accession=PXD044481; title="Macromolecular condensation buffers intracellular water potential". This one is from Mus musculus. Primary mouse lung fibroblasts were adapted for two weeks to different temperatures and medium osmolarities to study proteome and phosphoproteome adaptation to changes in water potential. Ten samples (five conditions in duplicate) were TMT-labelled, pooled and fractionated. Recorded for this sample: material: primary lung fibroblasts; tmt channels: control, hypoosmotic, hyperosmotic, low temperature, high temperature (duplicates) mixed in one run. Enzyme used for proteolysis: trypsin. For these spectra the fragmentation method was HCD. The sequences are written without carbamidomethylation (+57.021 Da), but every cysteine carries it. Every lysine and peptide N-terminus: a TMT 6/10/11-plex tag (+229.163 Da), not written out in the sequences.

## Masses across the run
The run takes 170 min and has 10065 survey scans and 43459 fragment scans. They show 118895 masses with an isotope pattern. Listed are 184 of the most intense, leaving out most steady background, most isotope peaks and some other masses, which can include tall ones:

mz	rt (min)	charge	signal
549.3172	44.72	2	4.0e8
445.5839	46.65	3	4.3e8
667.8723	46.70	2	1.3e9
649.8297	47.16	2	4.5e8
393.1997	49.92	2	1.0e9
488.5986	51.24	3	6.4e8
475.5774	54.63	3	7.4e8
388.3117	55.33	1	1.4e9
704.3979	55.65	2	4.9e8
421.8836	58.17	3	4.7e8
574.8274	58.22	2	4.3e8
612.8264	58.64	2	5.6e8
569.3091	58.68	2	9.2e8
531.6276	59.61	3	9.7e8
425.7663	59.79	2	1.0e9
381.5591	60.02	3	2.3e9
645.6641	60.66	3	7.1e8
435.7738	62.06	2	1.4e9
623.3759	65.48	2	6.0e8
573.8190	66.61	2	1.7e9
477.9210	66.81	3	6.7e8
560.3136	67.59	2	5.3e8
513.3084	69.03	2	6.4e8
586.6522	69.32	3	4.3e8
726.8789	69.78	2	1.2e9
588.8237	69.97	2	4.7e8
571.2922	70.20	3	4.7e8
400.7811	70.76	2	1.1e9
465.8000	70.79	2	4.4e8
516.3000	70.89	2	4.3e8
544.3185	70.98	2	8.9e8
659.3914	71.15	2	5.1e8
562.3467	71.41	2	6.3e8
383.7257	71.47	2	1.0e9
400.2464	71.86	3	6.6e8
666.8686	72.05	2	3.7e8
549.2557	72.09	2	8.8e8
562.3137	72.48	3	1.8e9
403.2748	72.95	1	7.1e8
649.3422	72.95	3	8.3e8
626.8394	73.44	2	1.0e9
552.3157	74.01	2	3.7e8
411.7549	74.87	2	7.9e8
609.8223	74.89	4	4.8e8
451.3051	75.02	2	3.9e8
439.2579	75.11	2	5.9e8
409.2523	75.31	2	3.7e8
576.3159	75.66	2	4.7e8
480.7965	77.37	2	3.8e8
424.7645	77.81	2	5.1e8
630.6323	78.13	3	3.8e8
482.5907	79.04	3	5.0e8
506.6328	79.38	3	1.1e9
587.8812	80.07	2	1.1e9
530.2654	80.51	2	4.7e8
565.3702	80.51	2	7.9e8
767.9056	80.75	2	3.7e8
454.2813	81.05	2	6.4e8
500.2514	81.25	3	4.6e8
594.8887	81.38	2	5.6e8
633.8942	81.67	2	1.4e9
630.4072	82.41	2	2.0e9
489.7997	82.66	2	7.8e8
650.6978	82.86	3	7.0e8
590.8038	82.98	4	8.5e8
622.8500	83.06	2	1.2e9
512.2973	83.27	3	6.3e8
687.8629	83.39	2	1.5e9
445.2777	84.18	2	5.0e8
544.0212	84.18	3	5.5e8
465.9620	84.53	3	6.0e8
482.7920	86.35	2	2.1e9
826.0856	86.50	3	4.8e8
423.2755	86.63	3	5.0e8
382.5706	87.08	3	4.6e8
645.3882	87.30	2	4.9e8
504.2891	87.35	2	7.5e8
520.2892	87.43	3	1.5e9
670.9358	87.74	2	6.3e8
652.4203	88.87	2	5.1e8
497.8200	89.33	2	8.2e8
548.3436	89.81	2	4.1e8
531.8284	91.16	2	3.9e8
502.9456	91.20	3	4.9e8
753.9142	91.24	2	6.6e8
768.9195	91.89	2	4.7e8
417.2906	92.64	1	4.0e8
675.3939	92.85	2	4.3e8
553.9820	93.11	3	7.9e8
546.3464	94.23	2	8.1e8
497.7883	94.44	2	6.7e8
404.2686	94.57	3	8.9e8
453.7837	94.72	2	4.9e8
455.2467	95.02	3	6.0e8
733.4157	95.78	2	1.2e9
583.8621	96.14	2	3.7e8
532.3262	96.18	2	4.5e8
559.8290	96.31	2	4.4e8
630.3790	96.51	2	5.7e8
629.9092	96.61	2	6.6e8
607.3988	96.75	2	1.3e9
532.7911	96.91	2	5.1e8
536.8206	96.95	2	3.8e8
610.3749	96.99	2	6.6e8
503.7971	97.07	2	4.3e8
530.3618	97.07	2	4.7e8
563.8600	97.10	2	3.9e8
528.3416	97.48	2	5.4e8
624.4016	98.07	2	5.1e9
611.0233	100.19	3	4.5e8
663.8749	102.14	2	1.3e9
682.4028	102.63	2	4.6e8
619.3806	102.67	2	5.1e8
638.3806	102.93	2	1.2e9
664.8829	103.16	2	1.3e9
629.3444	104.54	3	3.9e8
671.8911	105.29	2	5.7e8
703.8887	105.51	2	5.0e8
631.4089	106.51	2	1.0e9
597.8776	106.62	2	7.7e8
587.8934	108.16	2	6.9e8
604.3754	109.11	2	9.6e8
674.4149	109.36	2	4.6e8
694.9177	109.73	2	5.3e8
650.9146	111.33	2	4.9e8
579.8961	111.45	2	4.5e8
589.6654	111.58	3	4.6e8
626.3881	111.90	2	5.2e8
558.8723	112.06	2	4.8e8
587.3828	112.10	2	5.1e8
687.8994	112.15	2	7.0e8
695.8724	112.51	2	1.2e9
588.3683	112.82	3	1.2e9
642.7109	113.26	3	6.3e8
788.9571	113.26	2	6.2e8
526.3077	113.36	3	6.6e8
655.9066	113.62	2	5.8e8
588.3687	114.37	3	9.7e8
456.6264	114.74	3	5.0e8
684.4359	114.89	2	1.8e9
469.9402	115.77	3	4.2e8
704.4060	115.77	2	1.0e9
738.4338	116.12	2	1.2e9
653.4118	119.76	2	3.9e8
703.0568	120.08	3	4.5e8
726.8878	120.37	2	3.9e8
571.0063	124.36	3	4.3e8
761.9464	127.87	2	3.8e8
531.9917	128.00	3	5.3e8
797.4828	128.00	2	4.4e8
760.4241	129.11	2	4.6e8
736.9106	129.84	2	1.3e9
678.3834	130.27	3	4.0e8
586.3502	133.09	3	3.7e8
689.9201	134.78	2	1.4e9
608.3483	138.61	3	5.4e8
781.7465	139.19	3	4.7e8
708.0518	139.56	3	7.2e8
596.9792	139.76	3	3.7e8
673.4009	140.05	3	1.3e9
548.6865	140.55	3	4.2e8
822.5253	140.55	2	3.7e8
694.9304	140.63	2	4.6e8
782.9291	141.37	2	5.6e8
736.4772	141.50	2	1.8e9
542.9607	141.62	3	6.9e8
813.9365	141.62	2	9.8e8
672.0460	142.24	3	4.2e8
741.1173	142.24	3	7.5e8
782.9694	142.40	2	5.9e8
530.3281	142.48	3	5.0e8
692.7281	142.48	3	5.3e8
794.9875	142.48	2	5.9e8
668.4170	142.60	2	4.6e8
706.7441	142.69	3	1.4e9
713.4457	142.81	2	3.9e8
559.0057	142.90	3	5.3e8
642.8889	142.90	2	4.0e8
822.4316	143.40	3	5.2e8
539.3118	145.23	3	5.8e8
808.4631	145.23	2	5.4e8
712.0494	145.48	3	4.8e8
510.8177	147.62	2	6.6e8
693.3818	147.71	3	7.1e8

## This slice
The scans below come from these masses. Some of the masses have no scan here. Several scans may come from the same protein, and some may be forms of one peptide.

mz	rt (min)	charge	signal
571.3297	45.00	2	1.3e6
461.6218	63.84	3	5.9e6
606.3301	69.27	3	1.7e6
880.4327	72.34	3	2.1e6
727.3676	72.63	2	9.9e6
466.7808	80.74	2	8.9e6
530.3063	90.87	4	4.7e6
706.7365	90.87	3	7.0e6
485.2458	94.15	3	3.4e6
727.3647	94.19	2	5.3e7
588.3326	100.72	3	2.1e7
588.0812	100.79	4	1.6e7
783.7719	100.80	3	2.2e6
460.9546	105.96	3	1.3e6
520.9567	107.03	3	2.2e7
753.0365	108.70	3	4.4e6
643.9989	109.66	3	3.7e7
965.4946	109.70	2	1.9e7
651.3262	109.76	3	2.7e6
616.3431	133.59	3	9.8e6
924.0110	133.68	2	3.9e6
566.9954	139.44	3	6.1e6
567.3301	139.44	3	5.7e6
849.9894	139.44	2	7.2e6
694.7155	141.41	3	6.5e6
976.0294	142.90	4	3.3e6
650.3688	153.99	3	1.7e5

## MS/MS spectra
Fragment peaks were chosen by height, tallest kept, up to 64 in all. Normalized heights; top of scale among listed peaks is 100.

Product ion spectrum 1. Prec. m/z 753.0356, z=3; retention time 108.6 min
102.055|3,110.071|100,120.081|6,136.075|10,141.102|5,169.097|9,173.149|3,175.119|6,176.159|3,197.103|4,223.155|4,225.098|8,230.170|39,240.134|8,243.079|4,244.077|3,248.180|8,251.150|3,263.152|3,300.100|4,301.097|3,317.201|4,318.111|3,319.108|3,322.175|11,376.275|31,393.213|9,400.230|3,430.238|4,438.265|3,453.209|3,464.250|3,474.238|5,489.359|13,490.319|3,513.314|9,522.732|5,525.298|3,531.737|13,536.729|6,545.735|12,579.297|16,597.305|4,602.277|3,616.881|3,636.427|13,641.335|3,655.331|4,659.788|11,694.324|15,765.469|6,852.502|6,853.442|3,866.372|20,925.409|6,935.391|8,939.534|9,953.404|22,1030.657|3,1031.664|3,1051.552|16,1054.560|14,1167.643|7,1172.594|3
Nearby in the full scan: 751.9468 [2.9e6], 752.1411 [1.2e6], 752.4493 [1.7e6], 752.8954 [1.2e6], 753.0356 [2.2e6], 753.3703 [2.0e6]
Assignments: 376.275 (y1 +K) | 489.359 (y2 +L) | 636.427 (y3 +F) | 765.469 (y4 +E) | 852.502 (y5 +S) | 939.534 (y6 +S) | 1054.560 (y7 +D) | 1167.643 (y8 +L) | 317.201 (b1 +S) | 579.297 (b3 +FD) | 694.324 (b4 +N(+0.98)) | 866.372 (b6 +GD) | 953.404 (b7 +S) | 545.735 (b8²⁺ +H) | 602.277 (b9²⁺ +L) | 659.788 (b10²⁺ +D) | 935.391 (b7-H2O) | 536.729 (b8-H2O²⁺) | 925.409 (a7) | 197.103 (int(SH-CO)) | 223.155 (int(HL-CO)) | 225.098 (int(SH)) | 251.150 (int(HL)) | 453.209 (int(DSHL)) | 102.055 (immonium E) | 110.071 (immonium H) | 120.081 (immonium F) | 230.170 (tag ion)
ID: SFDN(+0.98)GDSHLDSSEFLK, probability 99%

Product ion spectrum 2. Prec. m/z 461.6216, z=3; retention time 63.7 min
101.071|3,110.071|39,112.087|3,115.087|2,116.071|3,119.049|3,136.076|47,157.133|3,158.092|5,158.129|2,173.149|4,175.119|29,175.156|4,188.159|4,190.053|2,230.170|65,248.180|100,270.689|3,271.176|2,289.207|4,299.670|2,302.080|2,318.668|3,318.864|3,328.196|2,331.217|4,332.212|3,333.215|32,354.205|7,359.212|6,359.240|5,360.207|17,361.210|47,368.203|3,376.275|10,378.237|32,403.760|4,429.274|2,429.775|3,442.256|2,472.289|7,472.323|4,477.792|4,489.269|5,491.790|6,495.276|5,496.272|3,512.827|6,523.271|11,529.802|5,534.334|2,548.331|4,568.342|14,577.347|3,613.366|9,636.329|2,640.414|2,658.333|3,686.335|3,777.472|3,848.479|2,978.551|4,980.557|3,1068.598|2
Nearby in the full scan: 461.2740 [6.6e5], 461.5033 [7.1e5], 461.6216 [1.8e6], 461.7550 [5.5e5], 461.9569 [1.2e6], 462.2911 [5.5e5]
Assignments: 175.119 (y1 +R) | 512.827 (y6²⁺) | 359.212 (b1 +Q(+0.98)) | 496.272 (b2 +H) | 491.790 (b4²⁺ +KE) | 548.331 (b5²⁺ +L) | 158.092 (y1-NH3) | 271.176 (y2-NH3) | 331.217 (a1) | 110.071 (immonium H) | 112.087 (immonium R-NH3) | 230.170 (tag ion)
ID: Q(+0.98)HKELLR, probability 75% or another sequence or form, probability 25%

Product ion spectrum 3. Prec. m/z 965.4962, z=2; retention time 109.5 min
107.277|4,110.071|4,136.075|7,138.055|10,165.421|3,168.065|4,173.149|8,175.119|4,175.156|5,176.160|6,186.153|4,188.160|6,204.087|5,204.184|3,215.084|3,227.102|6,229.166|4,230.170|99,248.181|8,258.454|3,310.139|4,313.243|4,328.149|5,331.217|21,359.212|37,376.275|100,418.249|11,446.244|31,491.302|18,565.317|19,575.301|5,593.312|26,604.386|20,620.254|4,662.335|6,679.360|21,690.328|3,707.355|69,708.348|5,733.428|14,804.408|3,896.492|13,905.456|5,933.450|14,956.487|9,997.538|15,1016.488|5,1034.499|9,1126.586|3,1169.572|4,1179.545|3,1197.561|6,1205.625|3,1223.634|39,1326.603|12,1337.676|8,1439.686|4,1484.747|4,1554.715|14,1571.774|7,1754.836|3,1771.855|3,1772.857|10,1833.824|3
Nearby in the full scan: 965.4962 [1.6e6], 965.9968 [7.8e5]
Assignments: 376.275 (y1 +K) | 491.302 (y2 +D) | 604.386 (y3 +L) | 733.428 (y4 +E) | 896.492 (y5 +Y) | 997.538 (y6 +T) | 1126.586 (y7 +E) | 1223.634 (y8 +P) | 1337.676 (y9 +N) | 1484.747 (y10 +F) | 1571.774 (y11 +S) | 359.212 (b1 +E) | 446.244 (b2 +S) | 593.312 (b3 +F) | 707.355 (b4 +N) | 804.408 (b5 +P) | 933.450 (b6 +E) | 1034.499 (b7 +T) | 1197.561 (b8 +Y) | 1326.603 (b9 +E) | 1439.686 (b10 +L) | 1554.715 (b11 +D) | 1205.625 (y8-H2O) | 575.301 (b3-H2O) | 690.328 (b4-NH3) | 1016.488 (b7-H2O) | 1179.545 (b8-H2O) | 331.217 (a1) | 418.249 (a2) | 565.317 (a3) | 679.360 (a4) | 905.456 (a6) | 1169.572 (a8) | 956.487 (parent-H2O²⁺) | 227.102 (int(PE)) | 310.139 (int(PET-H2O)) | 328.149 (int(PET)) | 620.254 (int(PETYE)) | 136.075 (immonium Y) | 230.170 (tag ion)
ID: ESFNPETYELDK, probability 99%

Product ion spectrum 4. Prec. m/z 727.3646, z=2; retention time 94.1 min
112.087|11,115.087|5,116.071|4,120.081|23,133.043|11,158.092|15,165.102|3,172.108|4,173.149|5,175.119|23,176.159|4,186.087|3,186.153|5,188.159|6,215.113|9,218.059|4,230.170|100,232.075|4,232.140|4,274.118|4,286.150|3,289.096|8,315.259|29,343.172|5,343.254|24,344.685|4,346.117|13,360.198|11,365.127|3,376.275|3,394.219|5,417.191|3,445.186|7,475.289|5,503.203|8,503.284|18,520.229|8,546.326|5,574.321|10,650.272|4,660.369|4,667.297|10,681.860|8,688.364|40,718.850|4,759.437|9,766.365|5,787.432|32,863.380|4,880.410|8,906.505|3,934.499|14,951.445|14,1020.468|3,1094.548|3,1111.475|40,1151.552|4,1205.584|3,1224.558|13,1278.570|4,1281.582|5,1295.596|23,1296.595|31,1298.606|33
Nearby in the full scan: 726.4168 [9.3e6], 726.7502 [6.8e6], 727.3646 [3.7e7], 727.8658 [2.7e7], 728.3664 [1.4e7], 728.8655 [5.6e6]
Assignments: 175.119 (y1 +R) | 232.140 (y2 +G) | 360.198 (y4 +GA) | 520.229 (y5 +C) | 667.297 (y6 +F) | 766.365 (y7 +V) | 880.410 (y8 +N) | 951.445 (y9 +A) | 1111.475 (y10 +C) | 343.254 (b1 +I) | 503.284 (b2 +C) | 574.321 (b3 +A) | 688.364 (b4 +N) | 787.432 (b5 +V) | 934.499 (b6 +F) | 1151.552 (b8 +CG) | 158.092 (y1-NH3) | 215.113 (y2-NH3) | 286.150 (y3-NH3) | 343.172 (y4-NH3) | 503.203 (y5-NH3) | 650.272 (y6-NH3) | 863.380 (y8-NH3) | 315.259 (a1) | 475.289 (a2) | 546.326 (a3) | 660.369 (a4) | 759.437 (a5) | 906.505 (a6) | 718.850 (parent-NH3²⁺) | 186.087 (int(AN)) | 218.059 (int(CG)) | 232.075 (int(CA)) | 289.096 (int(CGA)) | 346.117 (int(CAN)) | 365.127 (int(FCG)) | 445.186 (int(CANV)) | 112.087 (immonium R-NH3) | 120.081 (immonium F) | 133.043 (immonium C(cam)) | 230.170 (tag ion)
ID: ICANVFCGAGR, probability 99%

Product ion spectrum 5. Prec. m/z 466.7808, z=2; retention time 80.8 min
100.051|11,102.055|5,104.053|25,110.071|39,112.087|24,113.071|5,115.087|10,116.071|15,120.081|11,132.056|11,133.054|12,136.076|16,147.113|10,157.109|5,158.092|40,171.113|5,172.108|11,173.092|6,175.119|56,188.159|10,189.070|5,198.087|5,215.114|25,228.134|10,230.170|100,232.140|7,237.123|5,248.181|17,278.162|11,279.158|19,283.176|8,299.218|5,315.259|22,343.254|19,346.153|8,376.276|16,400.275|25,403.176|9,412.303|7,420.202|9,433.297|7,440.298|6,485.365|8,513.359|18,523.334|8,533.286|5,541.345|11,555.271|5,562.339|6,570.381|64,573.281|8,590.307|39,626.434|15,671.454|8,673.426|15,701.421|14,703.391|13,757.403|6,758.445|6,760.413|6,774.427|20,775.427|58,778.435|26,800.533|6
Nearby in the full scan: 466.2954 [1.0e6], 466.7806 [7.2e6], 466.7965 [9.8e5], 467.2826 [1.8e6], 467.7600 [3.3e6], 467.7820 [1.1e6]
Assignments: 175.119 (y1 +R) | 232.140 (y2 +G) | 420.202 (y4 +GM) | 533.286 (y5 +L) | 590.307 (y6 +G) | 343.254 (b1 +I) | 400.275 (b2 +G) | 513.359 (b3 +L) | 570.381 (b4 +G) | 701.421 (b5 +M) | 758.445 (b6 +G) | 157.109 (y1-H2O) | 158.092 (y1-NH3) | 215.114 (y2-NH3) | 346.153 (y3-NH3) | 403.176 (y4-NH3) | 573.281 (y6-NH3) | 315.259 (a1) | 485.365 (a3) | 673.426 (a5) | 228.134 (int(GLG)) | 104.053 (immonium M) | 112.087 (immonium R-NH3) | 230.170 (tag ion)
ID: IGLGMGR, probability 99%

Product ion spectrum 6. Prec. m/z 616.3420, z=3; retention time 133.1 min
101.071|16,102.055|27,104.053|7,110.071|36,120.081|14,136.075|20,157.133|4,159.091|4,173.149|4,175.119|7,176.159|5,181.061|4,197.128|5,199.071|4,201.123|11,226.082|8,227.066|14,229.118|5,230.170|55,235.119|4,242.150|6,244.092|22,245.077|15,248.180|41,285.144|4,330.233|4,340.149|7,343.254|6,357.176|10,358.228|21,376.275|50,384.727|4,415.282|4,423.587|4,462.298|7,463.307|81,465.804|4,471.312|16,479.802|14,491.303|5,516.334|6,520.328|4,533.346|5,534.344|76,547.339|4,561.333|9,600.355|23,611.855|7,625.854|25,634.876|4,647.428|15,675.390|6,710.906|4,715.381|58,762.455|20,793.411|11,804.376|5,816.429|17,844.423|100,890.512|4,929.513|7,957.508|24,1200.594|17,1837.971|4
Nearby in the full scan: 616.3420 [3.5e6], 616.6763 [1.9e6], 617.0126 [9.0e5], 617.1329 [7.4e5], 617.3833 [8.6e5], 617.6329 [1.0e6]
Assignments: 376.275 (y1 +K) | 463.307 (y2 +S) | 534.344 (y3 +A) | 647.428 (y4 +L) | 762.455 (y5 +D) | 890.512 (y6 +Q) | 358.228 (b1 +Q) | 471.312 (b2 +L) | 600.355 (b3 +E) | 715.381 (b4 +D) | 844.423 (b5 +E) | 957.508 (b6 +L) | 1200.594 (b8 +QD) | 516.334 (y3-H2O) | 330.233 (a1) | 816.429 (a5) | 929.513 (a6) | 201.123 (int(DL-CO)) | 227.066 (int(ED-H2O)) | 229.118 (int(DL)) | 242.150 (int(LQ)) | 244.092 (int(QD)) | 245.077 (int(ED)) | 357.176 (int(LQD)) | 101.071 (immonium Q) | 102.055 (immonium E) | 230.170 (tag ion)
ID: QLEDELQDLASK, probability 99%

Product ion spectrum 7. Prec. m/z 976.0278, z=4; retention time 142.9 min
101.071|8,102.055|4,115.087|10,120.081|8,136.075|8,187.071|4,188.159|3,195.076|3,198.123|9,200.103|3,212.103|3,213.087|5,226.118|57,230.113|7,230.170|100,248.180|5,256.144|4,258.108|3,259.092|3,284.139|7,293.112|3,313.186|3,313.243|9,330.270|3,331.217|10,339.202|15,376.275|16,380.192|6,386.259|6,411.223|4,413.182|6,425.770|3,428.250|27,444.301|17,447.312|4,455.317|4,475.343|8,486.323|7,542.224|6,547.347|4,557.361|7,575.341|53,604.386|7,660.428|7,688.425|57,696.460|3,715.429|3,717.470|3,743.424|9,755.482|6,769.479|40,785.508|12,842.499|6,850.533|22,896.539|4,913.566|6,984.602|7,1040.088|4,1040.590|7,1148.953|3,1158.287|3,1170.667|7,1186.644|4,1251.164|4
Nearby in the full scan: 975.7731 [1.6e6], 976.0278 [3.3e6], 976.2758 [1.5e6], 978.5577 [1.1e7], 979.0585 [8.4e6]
Assignments: 428.250 (y4) | 785.508 (y5 +K) | 913.566 (y6 +Q) | 984.602 (y7 +A) | 1170.667 (y9 +GE) | 331.217 (b1 +T) | 444.301 (b2 +L) | 575.341 (b3 +M) | 688.425 (b4 +I) | 842.499 (b6 +PG) | 769.479 (b10²⁺) | 1040.088 (b14²⁺) | 313.186 (y3-H2O) | 411.223 (y4-NH3) | 896.539 (y6-NH3) | 547.347 (a3) | 660.428 (a4) | 258.108 (int(GEA)) | 339.202 (int(PQL)) | 380.192 (int(PGPQ)) | 413.182 (int(PWE)) | 542.224 (int(PWEE)) | 557.361 (int(AQK)) | 696.460 (int(PQLK)) | 850.533 (int(PGPQLK)) | 101.071 (immonium Q) | 102.055 (immonium E) | 136.075 (immonium Y) | 230.170 (tag ion) | 1040.590 (b14²⁺ isotope)
ID: TLMIPGPQLKPWEEYEETQGEAQKPQLA isolated at M+2, probability 90%

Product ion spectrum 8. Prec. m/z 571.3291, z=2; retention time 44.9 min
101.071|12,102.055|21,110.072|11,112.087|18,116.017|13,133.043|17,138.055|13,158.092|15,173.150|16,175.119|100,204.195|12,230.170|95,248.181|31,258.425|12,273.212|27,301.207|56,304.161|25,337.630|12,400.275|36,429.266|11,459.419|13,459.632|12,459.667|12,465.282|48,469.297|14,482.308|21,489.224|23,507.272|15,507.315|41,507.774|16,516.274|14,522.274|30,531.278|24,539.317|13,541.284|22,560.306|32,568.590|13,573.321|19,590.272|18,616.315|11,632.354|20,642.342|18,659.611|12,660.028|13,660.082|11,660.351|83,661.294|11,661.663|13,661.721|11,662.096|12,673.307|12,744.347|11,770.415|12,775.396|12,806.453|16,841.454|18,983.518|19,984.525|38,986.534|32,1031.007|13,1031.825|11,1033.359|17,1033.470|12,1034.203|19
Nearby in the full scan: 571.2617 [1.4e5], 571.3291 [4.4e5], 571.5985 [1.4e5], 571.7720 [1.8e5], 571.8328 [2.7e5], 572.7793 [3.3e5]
Assignments: 175.119 (y1 +R) | 482.308 (y4 +PPL) | 770.415 (y8) | 841.454 (y9 +A) | 301.207 (b1 +A) | 429.266 (b3 +AG) | 573.321 (b5 +SG) | 660.351 (b6 +S) | 158.092 (y1-NH3) | 465.282 (y4-NH3) | 642.342 (b6-H2O) | 273.212 (a1) | 632.354 (a6) | 112.087 (immonium R-NH3) | 230.170 (tag ion)
ID: AAGSGSPPLR, probability 85% or another sequence or form, probability 15%

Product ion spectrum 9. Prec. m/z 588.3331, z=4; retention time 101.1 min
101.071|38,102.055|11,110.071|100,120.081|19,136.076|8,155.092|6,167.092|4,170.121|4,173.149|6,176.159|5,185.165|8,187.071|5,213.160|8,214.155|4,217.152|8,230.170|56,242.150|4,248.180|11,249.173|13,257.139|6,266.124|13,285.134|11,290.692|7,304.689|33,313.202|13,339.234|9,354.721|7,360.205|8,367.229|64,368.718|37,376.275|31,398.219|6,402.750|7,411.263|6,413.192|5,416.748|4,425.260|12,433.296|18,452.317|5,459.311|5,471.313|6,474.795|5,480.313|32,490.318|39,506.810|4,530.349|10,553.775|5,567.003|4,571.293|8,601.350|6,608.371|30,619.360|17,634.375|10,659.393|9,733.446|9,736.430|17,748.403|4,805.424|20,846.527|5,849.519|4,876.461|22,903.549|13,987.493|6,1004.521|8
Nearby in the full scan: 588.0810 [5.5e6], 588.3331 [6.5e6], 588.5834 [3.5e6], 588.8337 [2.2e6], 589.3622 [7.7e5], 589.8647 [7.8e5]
Assignments: 376.275 (y1 +K) | 433.296 (y2 +G) | 217.152 (y2²⁺) | 490.318 (y3 +G) | 619.360 (y4 +E) | 748.403 (y5 +E) | 805.424 (y6 +G) | 876.461 (y7 +A) | 1004.521 (y8 +Q) | 571.293 (y9²⁺ +H) | 367.229 (b1 +H) | 480.313 (b2 +I) | 608.371 (b3 +Q) | 304.689 (b3²⁺) | 736.430 (b4 +Q) | 368.718 (b4²⁺) | 849.519 (b5 +I) | 425.260 (b5²⁺) | 474.795 (b6²⁺ +V) | 601.350 (y4-H2O) | 987.493 (y8-NH3) | 360.205 (b4-NH3²⁺) | 416.748 (b5-NH3²⁺) | 339.234 (a1) | 452.317 (a2) | 185.165 (int(IV-CO)) | 187.071 (int(GE)) | 213.160 (int(IV)) | 214.155 (int(IQ-CO)) | 242.150 (int(IQ)) | 257.139 (int(FH-CO)) | 266.124 (int(HQ)) | 285.134 (int(FH)) | 398.219 (int(LFH)) | 413.192 (int(FHQ)) | 101.071 (immonium Q) | 102.055 (immonium E) | 110.071 (immonium H) | 120.081 (immonium F) | 230.170 (tag ion)
ID: HIQQIVLFHQAGEEGGK isolated at M+1, probability 99%

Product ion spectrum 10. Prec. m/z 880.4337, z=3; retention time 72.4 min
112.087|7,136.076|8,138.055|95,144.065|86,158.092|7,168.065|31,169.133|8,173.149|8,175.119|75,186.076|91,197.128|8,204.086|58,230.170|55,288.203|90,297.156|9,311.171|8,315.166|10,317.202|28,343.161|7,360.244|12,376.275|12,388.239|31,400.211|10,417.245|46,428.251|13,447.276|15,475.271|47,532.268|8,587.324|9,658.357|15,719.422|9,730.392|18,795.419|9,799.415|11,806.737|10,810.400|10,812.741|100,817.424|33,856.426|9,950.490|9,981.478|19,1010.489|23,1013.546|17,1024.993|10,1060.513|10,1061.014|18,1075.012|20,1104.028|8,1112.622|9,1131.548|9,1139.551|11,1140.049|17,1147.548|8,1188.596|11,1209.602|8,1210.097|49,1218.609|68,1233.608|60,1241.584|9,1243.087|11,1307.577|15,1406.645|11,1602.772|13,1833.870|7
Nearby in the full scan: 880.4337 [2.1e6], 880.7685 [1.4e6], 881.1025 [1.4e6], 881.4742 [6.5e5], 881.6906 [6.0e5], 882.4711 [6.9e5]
Assignments: 175.119 (y1 +R) | 288.203 (y2 +L) | 417.245 (y3 +E) | 532.268 (y4 +D) | 810.400 (y13²⁺) | 981.478 (y17²⁺) | 1024.993 (y18²⁺ +S) | 1060.513 (y19²⁺ +A) | 317.202 (b1 +S) | 388.239 (b2 +A) | 475.271 (b3 +S) | 730.392 (b6 +PSA) | 817.424 (b7 +S) | 1013.546 (b9 +PV) | 1112.622 (b10 +V) | 1010.489 (b17²⁺) | 1075.012 (b18²⁺ +E) | 1131.548 (b19²⁺ +L) | 158.092 (y1-NH3) | 856.426 (y7-NH3) | 1147.548 (y9-NH3) | 1307.577 (y10-NH3) | 1406.645 (y11-NH3) | 1602.772 (y13-NH3) | 799.415 (b7-H2O) | 360.244 (a2) | 447.276 (a3) | 138.055 (oxonium HexNAc fragment) | 144.065 (oxonium HexNAc fragment) | 168.065 (oxonium HexNAc-2H2O) | 186.076 (oxonium HexNAc-H2O) | 204.086 (oxonium HexNAc) | 812.741 (Y0³⁺) | 1218.609 (Y0²⁺) | 169.133 (int(PV-CO)) | 197.128 (int(PV)) | 343.161 (int(ASPS)) | 112.087 (immonium R-NH3) | 136.076 (immonium Y) | 230.170 (tag ion) | 1061.014 (y19²⁺ isotope)
ID: SASPSASPVVCYQANRDELR, carrying O-linked sugar of composition HexNAc1 (+203.079 Da) at an undetermined site, probability 90%

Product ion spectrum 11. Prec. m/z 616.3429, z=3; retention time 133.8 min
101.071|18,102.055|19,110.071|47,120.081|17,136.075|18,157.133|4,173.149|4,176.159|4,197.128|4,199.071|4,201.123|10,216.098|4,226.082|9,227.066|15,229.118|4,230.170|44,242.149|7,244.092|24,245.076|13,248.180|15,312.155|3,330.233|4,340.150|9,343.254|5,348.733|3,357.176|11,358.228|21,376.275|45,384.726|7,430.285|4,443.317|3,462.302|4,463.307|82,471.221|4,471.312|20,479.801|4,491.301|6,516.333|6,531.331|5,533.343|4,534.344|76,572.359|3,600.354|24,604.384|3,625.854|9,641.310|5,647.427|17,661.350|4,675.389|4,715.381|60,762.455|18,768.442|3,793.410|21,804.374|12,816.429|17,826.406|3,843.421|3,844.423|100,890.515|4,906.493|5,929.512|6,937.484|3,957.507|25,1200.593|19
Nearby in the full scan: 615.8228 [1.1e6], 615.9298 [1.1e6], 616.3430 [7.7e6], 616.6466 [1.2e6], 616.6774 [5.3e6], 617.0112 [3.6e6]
Same precursor as scan 6. Shared peaks include that scan's b6, b8, y1, y2, y3, y4, y5 and y6.
Assignments: 376.275 (y1 +K) | 463.307 (y2 +S) | 534.344 (y3 +A) | 647.427 (y4 +L) | 762.455 (y5 +D) | 890.515 (y6 +Q) | 358.228 (b1 +Q) | 471.312 (b2 +L) | 600.354 (b3 +E) | 715.381 (b4 +D) | 844.423 (b5 +E) | 957.507 (b6 +L) | 1200.593 (b8 +QD) | 516.333 (y3-H2O) | 826.406 (b5-H2O) | 330.233 (a1) | 443.317 (a2) | 572.359 (a3) | 816.429 (a5) | 929.512 (a6) | 201.123 (int(DL-CO)) | 216.098 (int(QD-CO)) | 227.066 (int(ED-H2O)) | 229.118 (int(DL)) | 242.149 (int(LQ)) | 244.092 (int(QD)) | 245.076 (int(ED)) | 357.176 (int(LQD)) | 101.071 (immonium Q) | 102.055 (immonium E) | 230.170 (tag ion)
ID: QLEDELQDLASK, probability 99%

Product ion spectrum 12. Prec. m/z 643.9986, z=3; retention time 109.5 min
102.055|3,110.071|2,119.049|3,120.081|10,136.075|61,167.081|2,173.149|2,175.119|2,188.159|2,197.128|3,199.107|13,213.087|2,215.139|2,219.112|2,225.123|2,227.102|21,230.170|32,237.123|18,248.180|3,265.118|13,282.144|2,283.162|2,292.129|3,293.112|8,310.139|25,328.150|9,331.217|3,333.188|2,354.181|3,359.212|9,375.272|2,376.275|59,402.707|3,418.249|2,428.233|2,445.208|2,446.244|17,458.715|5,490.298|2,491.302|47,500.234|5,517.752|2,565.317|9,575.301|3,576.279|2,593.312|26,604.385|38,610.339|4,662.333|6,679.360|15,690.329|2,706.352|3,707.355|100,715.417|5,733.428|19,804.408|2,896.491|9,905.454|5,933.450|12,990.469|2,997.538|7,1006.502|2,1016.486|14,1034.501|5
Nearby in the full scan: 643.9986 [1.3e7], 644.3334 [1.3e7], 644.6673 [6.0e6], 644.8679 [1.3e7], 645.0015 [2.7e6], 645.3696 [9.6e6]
Same neutral mass as scan 3, in a different charge state and at about the same time. The peaks in common include that scan's b6, b7, y1, y2, y3, y4, y5 and y6.
Assignments: 376.275 (y1 +K) | 491.302 (y2 +D) | 604.385 (y3 +L) | 733.428 (y4 +E) | 896.491 (y5 +Y) | 997.538 (y6 +T) | 359.212 (b1 +E) | 446.244 (b2 +S) | 593.312 (b3 +F) | 707.355 (b4 +N) | 804.408 (b5 +P) | 933.450 (b6 +E) | 1034.501 (b7 +T) | 715.417 (y4-H2O) | 428.233 (b2-H2O) | 575.301 (b3-H2O) | 690.329 (b4-NH3) | 1016.486 (b7-H2O) | 331.217 (a1) | 418.249 (a2) | 565.317 (a3) | 679.360 (a4) | 905.454 (a6) | 1006.502 (a7) | 199.107 (int(PE-CO)) | 227.102 (int(PE)) | 237.123 (int(TY-CO)) | 265.118 (int(TY)) | 293.112 (int(YE)) | 310.139 (int(PET-H2O)) | 328.150 (int(PET)) | 102.055 (immonium E) | 120.081 (immonium F) | 136.075 (immonium Y) | 230.170 (tag ion)
ID: ESFNPETYELDK, probability 99%

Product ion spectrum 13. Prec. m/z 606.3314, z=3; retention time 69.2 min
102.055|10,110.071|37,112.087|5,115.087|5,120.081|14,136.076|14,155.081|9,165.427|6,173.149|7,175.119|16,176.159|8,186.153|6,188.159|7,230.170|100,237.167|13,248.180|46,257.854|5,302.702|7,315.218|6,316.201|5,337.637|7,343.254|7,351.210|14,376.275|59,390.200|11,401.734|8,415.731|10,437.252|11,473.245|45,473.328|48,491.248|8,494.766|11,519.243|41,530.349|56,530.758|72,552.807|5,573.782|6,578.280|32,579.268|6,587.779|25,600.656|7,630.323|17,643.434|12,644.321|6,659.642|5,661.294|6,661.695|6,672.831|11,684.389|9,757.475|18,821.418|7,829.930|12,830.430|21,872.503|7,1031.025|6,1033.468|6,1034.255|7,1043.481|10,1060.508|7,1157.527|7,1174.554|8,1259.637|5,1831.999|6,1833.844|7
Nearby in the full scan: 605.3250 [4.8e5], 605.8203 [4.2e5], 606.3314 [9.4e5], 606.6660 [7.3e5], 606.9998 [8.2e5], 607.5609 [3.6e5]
Assignments: 376.275 (y1 +K) | 473.328 (y2 +P) | 237.167 (y2²⁺) | 530.349 (y3 +G) | 643.434 (y4 +L) | 757.475 (y5 +N) | 872.503 (y6 +D) | 343.254 (b1 +L) | 351.210 (b4²⁺ +SRD) | 415.731 (b5²⁺ +E) | 473.245 (b6²⁺ +D) | 1060.508 (b7 +D) | 530.758 (b7²⁺) | 1174.554 (b8 +N) | 587.779 (b8²⁺) | 644.321 (b9²⁺ +L) | 672.831 (b10²⁺ +G) | 684.389 (b4-NH3) | 1043.481 (b7-NH3) | 1157.527 (b8-NH3) | 579.268 (b8-NH3²⁺) | 600.656 (parent-NH3³⁺) | 155.081 (int(GP)) | 102.055 (immonium E) | 112.087 (immonium R-NH3) | 230.170 (tag ion)
ID: LSRDEDDNLGPK, probability 99%

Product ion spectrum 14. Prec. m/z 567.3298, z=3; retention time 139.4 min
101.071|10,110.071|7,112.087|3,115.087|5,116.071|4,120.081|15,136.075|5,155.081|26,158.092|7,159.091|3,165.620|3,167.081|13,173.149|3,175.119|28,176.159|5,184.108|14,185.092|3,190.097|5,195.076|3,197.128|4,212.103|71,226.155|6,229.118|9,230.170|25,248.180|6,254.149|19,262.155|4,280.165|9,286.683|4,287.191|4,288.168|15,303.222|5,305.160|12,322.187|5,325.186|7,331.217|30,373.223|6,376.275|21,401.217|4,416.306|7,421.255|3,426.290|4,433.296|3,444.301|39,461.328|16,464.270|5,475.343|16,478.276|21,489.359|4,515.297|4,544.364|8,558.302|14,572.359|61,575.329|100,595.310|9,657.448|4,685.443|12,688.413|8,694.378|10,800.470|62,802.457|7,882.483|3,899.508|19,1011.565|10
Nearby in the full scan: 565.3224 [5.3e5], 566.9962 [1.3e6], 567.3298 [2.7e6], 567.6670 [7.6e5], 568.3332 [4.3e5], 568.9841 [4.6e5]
Assignments: 175.119 (y1 +R) | 322.187 (y2 +F) | 421.255 (y3 +V) | 478.276 (y4 +G) | 575.329 (y5 +P) | 288.168 (y5²⁺) | 688.413 (y6 +I) | 802.457 (y7 +N) | 899.508 (y8 +P) | 331.217 (b1 +T) | 444.301 (b2 +L) | 572.359 (b3 +Q) | 685.443 (b4 +L) | 800.470 (b5 +D) | 1011.565 (b7 +PN) | 158.092 (y1-NH3) | 305.160 (y2-NH3) | 558.302 (y5-NH3) | 882.483 (y8-NH3) | 426.290 (b2-H2O) | 303.222 (a1) | 416.306 (a2) | 544.364 (a3) | 657.448 (a4) | 155.081 (int(PG)) | 184.108 (int(PN-CO)) | 212.103 (int(PN)) | 229.118 (int(LD)) | 254.149 (int(PGV)) | 325.186 (int(PNI)) | 401.217 (int(PGVF)) | 101.071 (immonium Q) | 112.087 (immonium R-NH3) | 120.081 (immonium F) | 230.170 (tag ion)
ID: TLQLDPNIPGVFR isolated at M+1, probability 99%

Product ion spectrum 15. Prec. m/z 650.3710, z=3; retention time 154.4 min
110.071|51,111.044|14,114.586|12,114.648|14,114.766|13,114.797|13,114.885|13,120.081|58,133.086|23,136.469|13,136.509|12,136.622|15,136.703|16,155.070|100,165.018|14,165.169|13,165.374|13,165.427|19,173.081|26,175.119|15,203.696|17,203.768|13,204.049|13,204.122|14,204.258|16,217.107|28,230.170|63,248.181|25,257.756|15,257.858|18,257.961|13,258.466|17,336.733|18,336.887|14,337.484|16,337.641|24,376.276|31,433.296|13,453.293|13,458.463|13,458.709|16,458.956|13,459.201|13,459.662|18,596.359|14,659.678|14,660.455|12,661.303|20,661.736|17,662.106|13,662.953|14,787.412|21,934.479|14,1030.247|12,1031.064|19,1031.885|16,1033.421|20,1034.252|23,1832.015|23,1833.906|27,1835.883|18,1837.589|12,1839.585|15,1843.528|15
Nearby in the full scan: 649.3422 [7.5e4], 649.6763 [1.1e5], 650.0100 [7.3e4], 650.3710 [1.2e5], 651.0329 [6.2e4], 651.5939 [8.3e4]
Assignments: none
ID: unidentified

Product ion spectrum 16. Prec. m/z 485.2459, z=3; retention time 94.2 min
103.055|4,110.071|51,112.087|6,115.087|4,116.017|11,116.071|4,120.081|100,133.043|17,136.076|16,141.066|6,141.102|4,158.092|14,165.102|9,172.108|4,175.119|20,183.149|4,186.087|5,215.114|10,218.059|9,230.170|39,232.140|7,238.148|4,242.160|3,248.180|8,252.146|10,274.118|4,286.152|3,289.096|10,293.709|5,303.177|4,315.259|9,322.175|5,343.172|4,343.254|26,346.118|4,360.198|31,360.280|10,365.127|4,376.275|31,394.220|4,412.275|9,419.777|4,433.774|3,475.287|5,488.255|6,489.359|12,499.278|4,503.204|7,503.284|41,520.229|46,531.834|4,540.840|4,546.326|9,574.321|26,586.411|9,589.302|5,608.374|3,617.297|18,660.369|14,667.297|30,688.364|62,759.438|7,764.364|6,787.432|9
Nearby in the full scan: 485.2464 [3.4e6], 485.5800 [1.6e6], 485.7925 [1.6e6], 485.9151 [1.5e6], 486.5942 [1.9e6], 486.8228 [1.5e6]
Same neutral mass as scan 4, at another charge and at about the same time. Recurring here: scan 4's b3, b4, b5, y1, y2, y4, y5 and y6.
Assignments: 175.119 (y1 +R) | 232.140 (y2 +G) | 303.177 (y3 +A) | 360.198 (y4 +G) | 520.229 (y5 +C) | 667.297 (y6 +F) | 343.254 (b1 +I) | 503.284 (b2 +C) | 574.321 (b3 +A) | 688.364 (b4 +N) | 787.432 (b5 +V) | 158.092 (y1-NH3) | 215.114 (y2-NH3) | 286.152 (y3-NH3) | 343.172 (y4-NH3) | 503.204 (y5-NH3) | 315.259 (a1) | 475.287 (a2) | 546.326 (a3) | 660.369 (a4) | 759.438 (a5) | 186.087 (int(AN)) | 218.059 (int(CG)) | 289.096 (int(CGA)) | 346.118 (int(CAN)) | 365.127 (int(FCG)) | 112.087 (immonium R-NH3) | 120.081 (immonium F) | 133.043 (immonium C(cam)) | 230.170 (tag ion)
ID: ICANVFCGAGR, probability 99%

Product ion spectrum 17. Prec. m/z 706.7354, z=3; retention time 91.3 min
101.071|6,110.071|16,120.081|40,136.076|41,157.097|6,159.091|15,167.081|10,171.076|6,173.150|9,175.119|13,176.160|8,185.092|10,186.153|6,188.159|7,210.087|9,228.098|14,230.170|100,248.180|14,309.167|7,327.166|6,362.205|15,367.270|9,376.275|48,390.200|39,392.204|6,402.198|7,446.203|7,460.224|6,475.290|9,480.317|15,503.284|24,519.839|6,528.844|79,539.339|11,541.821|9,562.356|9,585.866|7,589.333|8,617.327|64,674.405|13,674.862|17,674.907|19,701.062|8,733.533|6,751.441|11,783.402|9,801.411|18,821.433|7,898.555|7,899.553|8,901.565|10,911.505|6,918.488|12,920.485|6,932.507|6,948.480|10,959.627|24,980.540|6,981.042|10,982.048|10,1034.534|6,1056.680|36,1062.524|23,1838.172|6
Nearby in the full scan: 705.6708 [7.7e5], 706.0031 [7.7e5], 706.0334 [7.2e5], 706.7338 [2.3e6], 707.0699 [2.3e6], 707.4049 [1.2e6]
Assignments: 376.275 (y1 +K) | 733.533 (y2 +K) | 367.270 (y2²⁺) | 959.627 (y4 +PE) | 480.317 (y4²⁺) | 1056.680 (y5 +P) | 528.844 (y5²⁺) | 585.866 (y6²⁺ +N) | 751.441 (y9²⁺ +PSF) | 390.200 (b1 +C) | 503.284 (b2 +L) | 617.327 (b3 +N) | 801.411 (b5 +PS) | 948.480 (b6 +F) | 1062.524 (b7 +N) | 519.839 (y5-H2O²⁺) | 783.402 (b5-H2O) | 362.205 (a1) | 475.290 (a2) | 589.333 (a3) | 920.485 (a6) | 1034.534 (a7) | 701.062 (parent-NH3³⁺) | 157.097 (int(PS-CO)) | 167.081 (int(PS-H2O)) | 185.092 (int(PS)) | 446.203 (int(NPSF)) | 120.081 (immonium F) | 230.170 (tag ion)
ID: CLNPSFNPPEKK, probability 99%

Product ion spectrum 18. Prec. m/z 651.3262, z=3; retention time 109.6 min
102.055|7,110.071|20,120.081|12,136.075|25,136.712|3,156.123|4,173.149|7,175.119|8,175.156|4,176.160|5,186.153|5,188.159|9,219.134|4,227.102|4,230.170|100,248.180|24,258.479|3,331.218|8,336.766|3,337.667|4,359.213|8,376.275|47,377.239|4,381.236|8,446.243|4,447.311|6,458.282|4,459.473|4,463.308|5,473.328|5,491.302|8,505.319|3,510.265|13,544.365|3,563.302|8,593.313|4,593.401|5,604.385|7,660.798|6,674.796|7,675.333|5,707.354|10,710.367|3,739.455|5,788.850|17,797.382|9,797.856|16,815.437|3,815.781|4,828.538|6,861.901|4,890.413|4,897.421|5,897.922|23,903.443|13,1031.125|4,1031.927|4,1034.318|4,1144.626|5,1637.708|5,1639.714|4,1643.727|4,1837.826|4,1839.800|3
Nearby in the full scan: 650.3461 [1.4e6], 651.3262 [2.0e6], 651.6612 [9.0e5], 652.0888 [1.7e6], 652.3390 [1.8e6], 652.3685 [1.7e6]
Relative to scan 3, the neutral mass is about 21.98 Da heavier. Recurring here: scan 3's b1, b2, b3, b4, y1, y2 and y3.
Assignments: 376.275 (y1 +K) | 491.302 (y2 +D) | 604.385 (y3 +L) | 510.265 (y6²⁺ +TYE(+21.98)) | 797.382 (y11²⁺) | 359.213 (b1 +E) | 446.243 (b2 +S) | 593.313 (b3 +F) | 707.354 (b4 +N) | 331.218 (a1) | 102.055 (immonium E) | 120.081 (immonium F) | 136.075 (immonium Y) | 230.170 (tag ion)
ID: ESFNPETYELDK plus a sodium ion in place of a proton (+21.982 Da), site not determined, probability 90%

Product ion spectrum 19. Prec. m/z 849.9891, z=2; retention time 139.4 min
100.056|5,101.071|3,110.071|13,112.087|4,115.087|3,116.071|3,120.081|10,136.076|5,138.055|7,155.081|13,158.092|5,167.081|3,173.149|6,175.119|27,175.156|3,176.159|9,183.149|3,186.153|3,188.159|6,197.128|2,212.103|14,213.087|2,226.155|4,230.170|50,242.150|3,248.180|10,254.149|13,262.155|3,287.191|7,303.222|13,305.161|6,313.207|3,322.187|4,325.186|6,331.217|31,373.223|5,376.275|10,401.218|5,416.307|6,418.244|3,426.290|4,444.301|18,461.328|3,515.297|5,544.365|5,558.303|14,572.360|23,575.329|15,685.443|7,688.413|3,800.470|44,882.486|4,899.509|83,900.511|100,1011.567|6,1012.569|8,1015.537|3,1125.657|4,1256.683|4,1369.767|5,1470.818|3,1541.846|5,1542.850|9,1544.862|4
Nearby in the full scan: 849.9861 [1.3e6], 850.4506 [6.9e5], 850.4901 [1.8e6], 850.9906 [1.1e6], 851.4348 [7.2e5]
Assignments: 175.119 (y1 +R) | 322.187 (y2 +F) | 575.329 (y5 +PGV) | 688.413 (y6 +I) | 899.509 (y8 +PN) | 331.217 (b1 +T) | 444.301 (b2 +L) | 572.360 (b3 +Q) | 685.443 (b4 +L) | 800.470 (b5 +D) | 1011.567 (b7 +PN) | 158.092 (y1-NH3) | 305.161 (y2-NH3) | 558.303 (y5-NH3) | 882.486 (y8-NH3) | 426.290 (b2-H2O) | 303.222 (a1) | 416.307 (a2) | 544.365 (a3) | 155.081 (int(PG)) | 212.103 (int(PN)) | 213.087 (int(DP)) | 242.150 (int(LQ)) | 254.149 (int(PGV)) | 325.186 (int(PNI)) | 401.218 (int(PGVF)) | 101.071 (immonium Q) | 112.087 (immonium R-NH3) | 120.081 (immonium F) | 230.170 (tag ion)
ID: TLQLDPNIPGVFR, probability 99%

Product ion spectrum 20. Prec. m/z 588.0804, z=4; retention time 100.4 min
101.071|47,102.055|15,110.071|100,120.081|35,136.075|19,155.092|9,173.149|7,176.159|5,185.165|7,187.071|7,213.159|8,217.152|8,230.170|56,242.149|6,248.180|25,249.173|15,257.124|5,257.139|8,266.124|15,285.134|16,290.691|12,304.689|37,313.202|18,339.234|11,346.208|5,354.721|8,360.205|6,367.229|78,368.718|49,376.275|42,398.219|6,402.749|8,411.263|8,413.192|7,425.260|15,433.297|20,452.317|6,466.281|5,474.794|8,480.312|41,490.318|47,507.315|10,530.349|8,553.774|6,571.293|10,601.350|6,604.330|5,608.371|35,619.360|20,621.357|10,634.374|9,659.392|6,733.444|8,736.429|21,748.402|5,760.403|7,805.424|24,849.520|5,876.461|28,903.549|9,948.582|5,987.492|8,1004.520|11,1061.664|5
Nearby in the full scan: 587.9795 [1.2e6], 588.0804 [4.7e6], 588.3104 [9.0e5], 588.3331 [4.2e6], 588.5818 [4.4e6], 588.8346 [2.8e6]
Assignments: 376.275 (y1 +K) | 433.297 (y2 +G) | 217.152 (y2²⁺) | 490.318 (y3 +G) | 619.360 (y4 +E) | 748.402 (y5 +E) | 805.424 (y6 +G) | 876.461 (y7 +A) | 1004.520 (y8 +Q) | 571.293 (y9²⁺ +H) | 367.229 (b1 +H) | 480.312 (b2 +I) | 608.371 (b3 +Q) | 304.689 (b3²⁺) | 736.429 (b4 +Q) | 368.718 (b4²⁺) | 849.520 (b5 +I) | 425.260 (b5²⁺) | 948.582 (b6 +V) | 474.794 (b6²⁺) | 1061.664 (b7 +L) | 601.350 (y4-H2O) | 987.492 (y8-NH3) | 360.205 (b4-NH3²⁺) | 466.281 (b6-NH3²⁺) | 339.234 (a1) | 452.317 (a2) | 185.165 (int(IV-CO)) | 187.071 (int(GE)) | 213.159 (int(IV)) | 242.149 (int(IQ)) | 257.124 (int(QQ)) | 257.139 (int(FH-CO)) | 266.124 (int(HQ)) | 285.134 (int(FH)) | 398.219 (int(LFH)) | 413.192 (int(FHQ)) | 101.071 (immonium Q) | 102.055 (immonium E) | 110.071 (immonium H) | 120.081 (immonium F) | 230.170 (tag ion)
ID: HIQQIVLFHQAGEEGGK, probability 99%

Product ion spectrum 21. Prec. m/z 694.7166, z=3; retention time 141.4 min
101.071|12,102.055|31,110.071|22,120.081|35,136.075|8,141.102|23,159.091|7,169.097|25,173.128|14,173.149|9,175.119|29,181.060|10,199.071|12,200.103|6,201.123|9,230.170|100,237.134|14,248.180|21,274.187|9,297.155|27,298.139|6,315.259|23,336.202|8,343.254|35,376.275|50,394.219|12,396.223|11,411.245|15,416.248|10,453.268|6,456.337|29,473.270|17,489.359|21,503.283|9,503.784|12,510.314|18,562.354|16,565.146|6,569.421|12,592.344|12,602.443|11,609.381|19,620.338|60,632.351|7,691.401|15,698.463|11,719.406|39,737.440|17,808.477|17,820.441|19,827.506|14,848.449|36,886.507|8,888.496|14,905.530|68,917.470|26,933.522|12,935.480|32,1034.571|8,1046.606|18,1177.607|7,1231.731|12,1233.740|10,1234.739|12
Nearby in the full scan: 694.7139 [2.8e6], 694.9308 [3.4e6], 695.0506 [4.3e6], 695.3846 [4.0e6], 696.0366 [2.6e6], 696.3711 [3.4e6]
Assignments: 175.119 (y1 +R) | 274.187 (y2 +V) | 411.245 (y3 +H) | 510.314 (y4 +V) | 609.381 (y5 +V) | 737.440 (y6 +Q) | 808.477 (y7 +A) | 905.530 (y8 +P) | 453.268 (y8²⁺) | 1034.571 (y9 +E) | 416.248 (b1 +W) | 473.270 (b2 +G) | 620.338 (b3 +F) | 719.406 (b4 +V) | 848.449 (b5 +E) | 935.480 (b6 +S) | 1177.607 (b8 +LE) | 394.219 (y3-NH3) | 888.496 (y8-NH3) | 917.470 (b6-H2O) | 592.344 (a3) | 141.102 (int(PA-CO)) | 169.097 (int(PA)) | 173.128 (int(SL-CO)) | 200.103 (int(AQ)) | 201.123 (int(SL)) | 237.134 (int(VH)) | 297.155 (int(PAQ)) | 298.139 (int(EPA)) | 336.202 (int(VVH)) | 396.223 (int(PAQV)) | 632.351 (int(PAQVVH)) | 101.071 (immonium Q) | 102.055 (immonium E) | 110.071 (immonium H) | 120.081 (immonium F) | 159.091 (immonium W) | 230.170 (tag ion)
ID: WGFVESLEPAQVVHVR, probability 99%
Looks chimeric with: ILIEEWK (2+, m/z 694.93): 376.275 (y1) | 456.337 (b2) | 562.354 (y2) | 569.421 (b3) | 691.401 (y3) | 698.463 (b4) | 820.441 (y4) | 827.506 (b5) | 933.522 (y5) | 1046.606 (y6)

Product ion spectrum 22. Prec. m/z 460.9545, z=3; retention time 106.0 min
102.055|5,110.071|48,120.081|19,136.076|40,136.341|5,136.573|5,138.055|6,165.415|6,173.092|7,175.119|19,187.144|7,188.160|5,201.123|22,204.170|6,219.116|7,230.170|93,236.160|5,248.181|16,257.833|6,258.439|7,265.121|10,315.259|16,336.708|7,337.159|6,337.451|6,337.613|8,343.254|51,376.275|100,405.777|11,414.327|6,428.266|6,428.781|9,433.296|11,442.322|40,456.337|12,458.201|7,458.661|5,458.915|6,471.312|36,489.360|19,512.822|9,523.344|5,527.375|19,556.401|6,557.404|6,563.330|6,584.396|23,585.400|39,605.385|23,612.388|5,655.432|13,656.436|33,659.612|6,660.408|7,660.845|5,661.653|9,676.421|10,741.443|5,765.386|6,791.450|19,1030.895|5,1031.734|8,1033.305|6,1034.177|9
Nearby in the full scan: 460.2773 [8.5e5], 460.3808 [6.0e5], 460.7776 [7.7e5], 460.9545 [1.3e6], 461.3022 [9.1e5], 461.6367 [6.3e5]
Assignments: 376.275 (y1 +K) | 489.360 (y2 +I) | 343.254 (b1 +L) | 442.322 (b2 +V) | 605.385 (b3 +Y) | 676.421 (b4 +A) | 791.450 (b5 +D) | 315.259 (a1) | 414.327 (a2) | 136.076 (immonium Y) | 230.170 (tag ion)
ID: LVYADTIK, probability 99%

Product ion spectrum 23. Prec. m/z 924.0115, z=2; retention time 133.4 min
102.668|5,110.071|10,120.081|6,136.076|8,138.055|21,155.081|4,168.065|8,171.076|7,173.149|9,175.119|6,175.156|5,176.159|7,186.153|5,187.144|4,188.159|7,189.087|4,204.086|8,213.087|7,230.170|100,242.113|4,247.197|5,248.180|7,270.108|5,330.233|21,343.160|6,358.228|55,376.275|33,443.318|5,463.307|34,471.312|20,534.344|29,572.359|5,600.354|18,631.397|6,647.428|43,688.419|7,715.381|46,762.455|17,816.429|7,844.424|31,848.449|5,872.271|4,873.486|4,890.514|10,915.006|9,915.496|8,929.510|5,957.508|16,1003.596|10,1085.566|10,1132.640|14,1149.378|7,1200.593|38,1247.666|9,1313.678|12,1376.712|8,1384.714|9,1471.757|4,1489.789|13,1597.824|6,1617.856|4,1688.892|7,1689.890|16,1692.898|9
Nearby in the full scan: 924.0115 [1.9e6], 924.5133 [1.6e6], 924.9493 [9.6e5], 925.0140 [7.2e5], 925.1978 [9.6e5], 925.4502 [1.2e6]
The same neutral mass as scan 11, at another charge and at about the same time. Recurring here: scan 11's b6, b8, y1, y2, y3, y4, y5 and y6.
Assignments: 376.275 (y1 +K) | 463.307 (y2 +S) | 534.344 (y3 +A) | 647.428 (y4 +L) | 762.455 (y5 +D) | 890.514 (y6 +Q) | 1003.596 (y7 +L) | 1132.640 (y8 +E) | 1247.666 (y9 +D) | 1376.712 (y10 +E) | 1489.789 (y11 +L) | 358.228 (b1 +Q) | 471.312 (b2 +L) | 600.354 (b3 +E) | 715.381 (b4 +D) | 844.424 (b5 +E) | 957.508 (b6 +L) | 1085.566 (b7 +Q) | 1200.593 (b8 +D) | 1313.678 (b9 +L) | 1384.714 (b10 +A) | 1471.757 (b11 +S) | 873.486 (y6-NH3) | 330.233 (a1) | 443.318 (a2) | 572.359 (a3) | 816.429 (a5) | 929.510 (a6) | 915.006 (parent-H2O²⁺) | 915.496 (parent-NH3²⁺) | 230.170 (tag ion)
ID: QLEDELQDLASK, probability 99%

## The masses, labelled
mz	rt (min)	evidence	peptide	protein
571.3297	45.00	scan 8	AAGSGSPPLR	Rusc2
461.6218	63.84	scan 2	Q(+0.98)HKELLR (uncertain)	Rusc2 (or a close relative), if the peptide is right
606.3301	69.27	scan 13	LSRDEDDNLGPK	Frs2
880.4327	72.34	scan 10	SASPSASPVVCYQANRDELR, carrying O-linked sugar of composition HexNAc1 (+203.079 Da) at an undetermined site	Fstl1
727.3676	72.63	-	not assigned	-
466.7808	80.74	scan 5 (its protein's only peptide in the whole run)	IGLGMGR	Tcirg1 (rests on one peptide)
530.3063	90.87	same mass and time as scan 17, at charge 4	CLNPSFNPPEKK	Fstl1
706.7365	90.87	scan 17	CLNPSFNPPEKK	Fstl1
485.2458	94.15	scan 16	ICANVFCGAGR	Fstl1
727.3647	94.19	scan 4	ICANVFCGAGR	Fstl1
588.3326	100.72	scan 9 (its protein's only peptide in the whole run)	HIQQIVLFHQAGEEGGK isolated at M+1	Ccdc80 (rests on one peptide)
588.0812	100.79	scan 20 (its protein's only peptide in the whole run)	HIQQIVLFHQAGEEGGK	Ccdc80 (rests on one peptide)
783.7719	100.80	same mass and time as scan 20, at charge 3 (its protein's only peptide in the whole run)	HIQQIVLFHQAGEEGGK	Ccdc80 (rests on one peptide)
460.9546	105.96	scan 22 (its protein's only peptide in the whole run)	LVYADTIK	Acot11 (rests on one peptide)
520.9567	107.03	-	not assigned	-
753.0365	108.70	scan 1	SFDN(+0.98)GDSHLDSSEFLK	Fstl1
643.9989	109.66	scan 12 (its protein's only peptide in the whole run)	ESFNPETYELDK	Sephs1 (rests on one peptide)
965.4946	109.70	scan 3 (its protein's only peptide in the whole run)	ESFNPETYELDK	Sephs1 (rests on one peptide)
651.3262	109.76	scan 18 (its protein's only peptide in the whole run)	ESFNPETYELDK + a sodium ion in place of a proton (+21.982 Da) (site open)	Sephs1 (rests on one peptide)
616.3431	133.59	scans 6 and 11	QLEDELQDLASK	Cdc42bpb
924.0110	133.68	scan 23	QLEDELQDLASK	Cdc42bpb
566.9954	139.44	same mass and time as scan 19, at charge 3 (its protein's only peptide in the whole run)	TLQLDPNIPGVFR	Atp6v0a2 (rests on one peptide)
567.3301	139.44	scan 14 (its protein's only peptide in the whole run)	TLQLDPNIPGVFR isolated at M+1	Atp6v0a2 (rests on one peptide)
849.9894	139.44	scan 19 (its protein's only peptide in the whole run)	TLQLDPNIPGVFR	Atp6v0a2 (rests on one peptide)
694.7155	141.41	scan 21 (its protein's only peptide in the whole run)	WGFVESLEPAQVVHVR	Mrpl45 (rests on one peptide)
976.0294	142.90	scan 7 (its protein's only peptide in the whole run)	TLMIPGPQLKPWEEYEETQGEAQKPQLA isolated at M+2	Mrpl45 (rests on one peptide)
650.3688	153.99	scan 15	not assigned	-

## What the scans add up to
- Scans 1, 4, 10, 16 and 17: 4 peptides of Follistatin-related protein 1 (Fstl1, Q62356). These scans cover residues 28-38, 101-120, 153-168 and 219-230 of its 306 residues.
- Scans 7 and 21: 2 peptides of Large ribosomal subunit protein mL45 (Mrpl45, Q9D0Q7). These scans cover residues 183-198 and 279-306 of its 306 residues.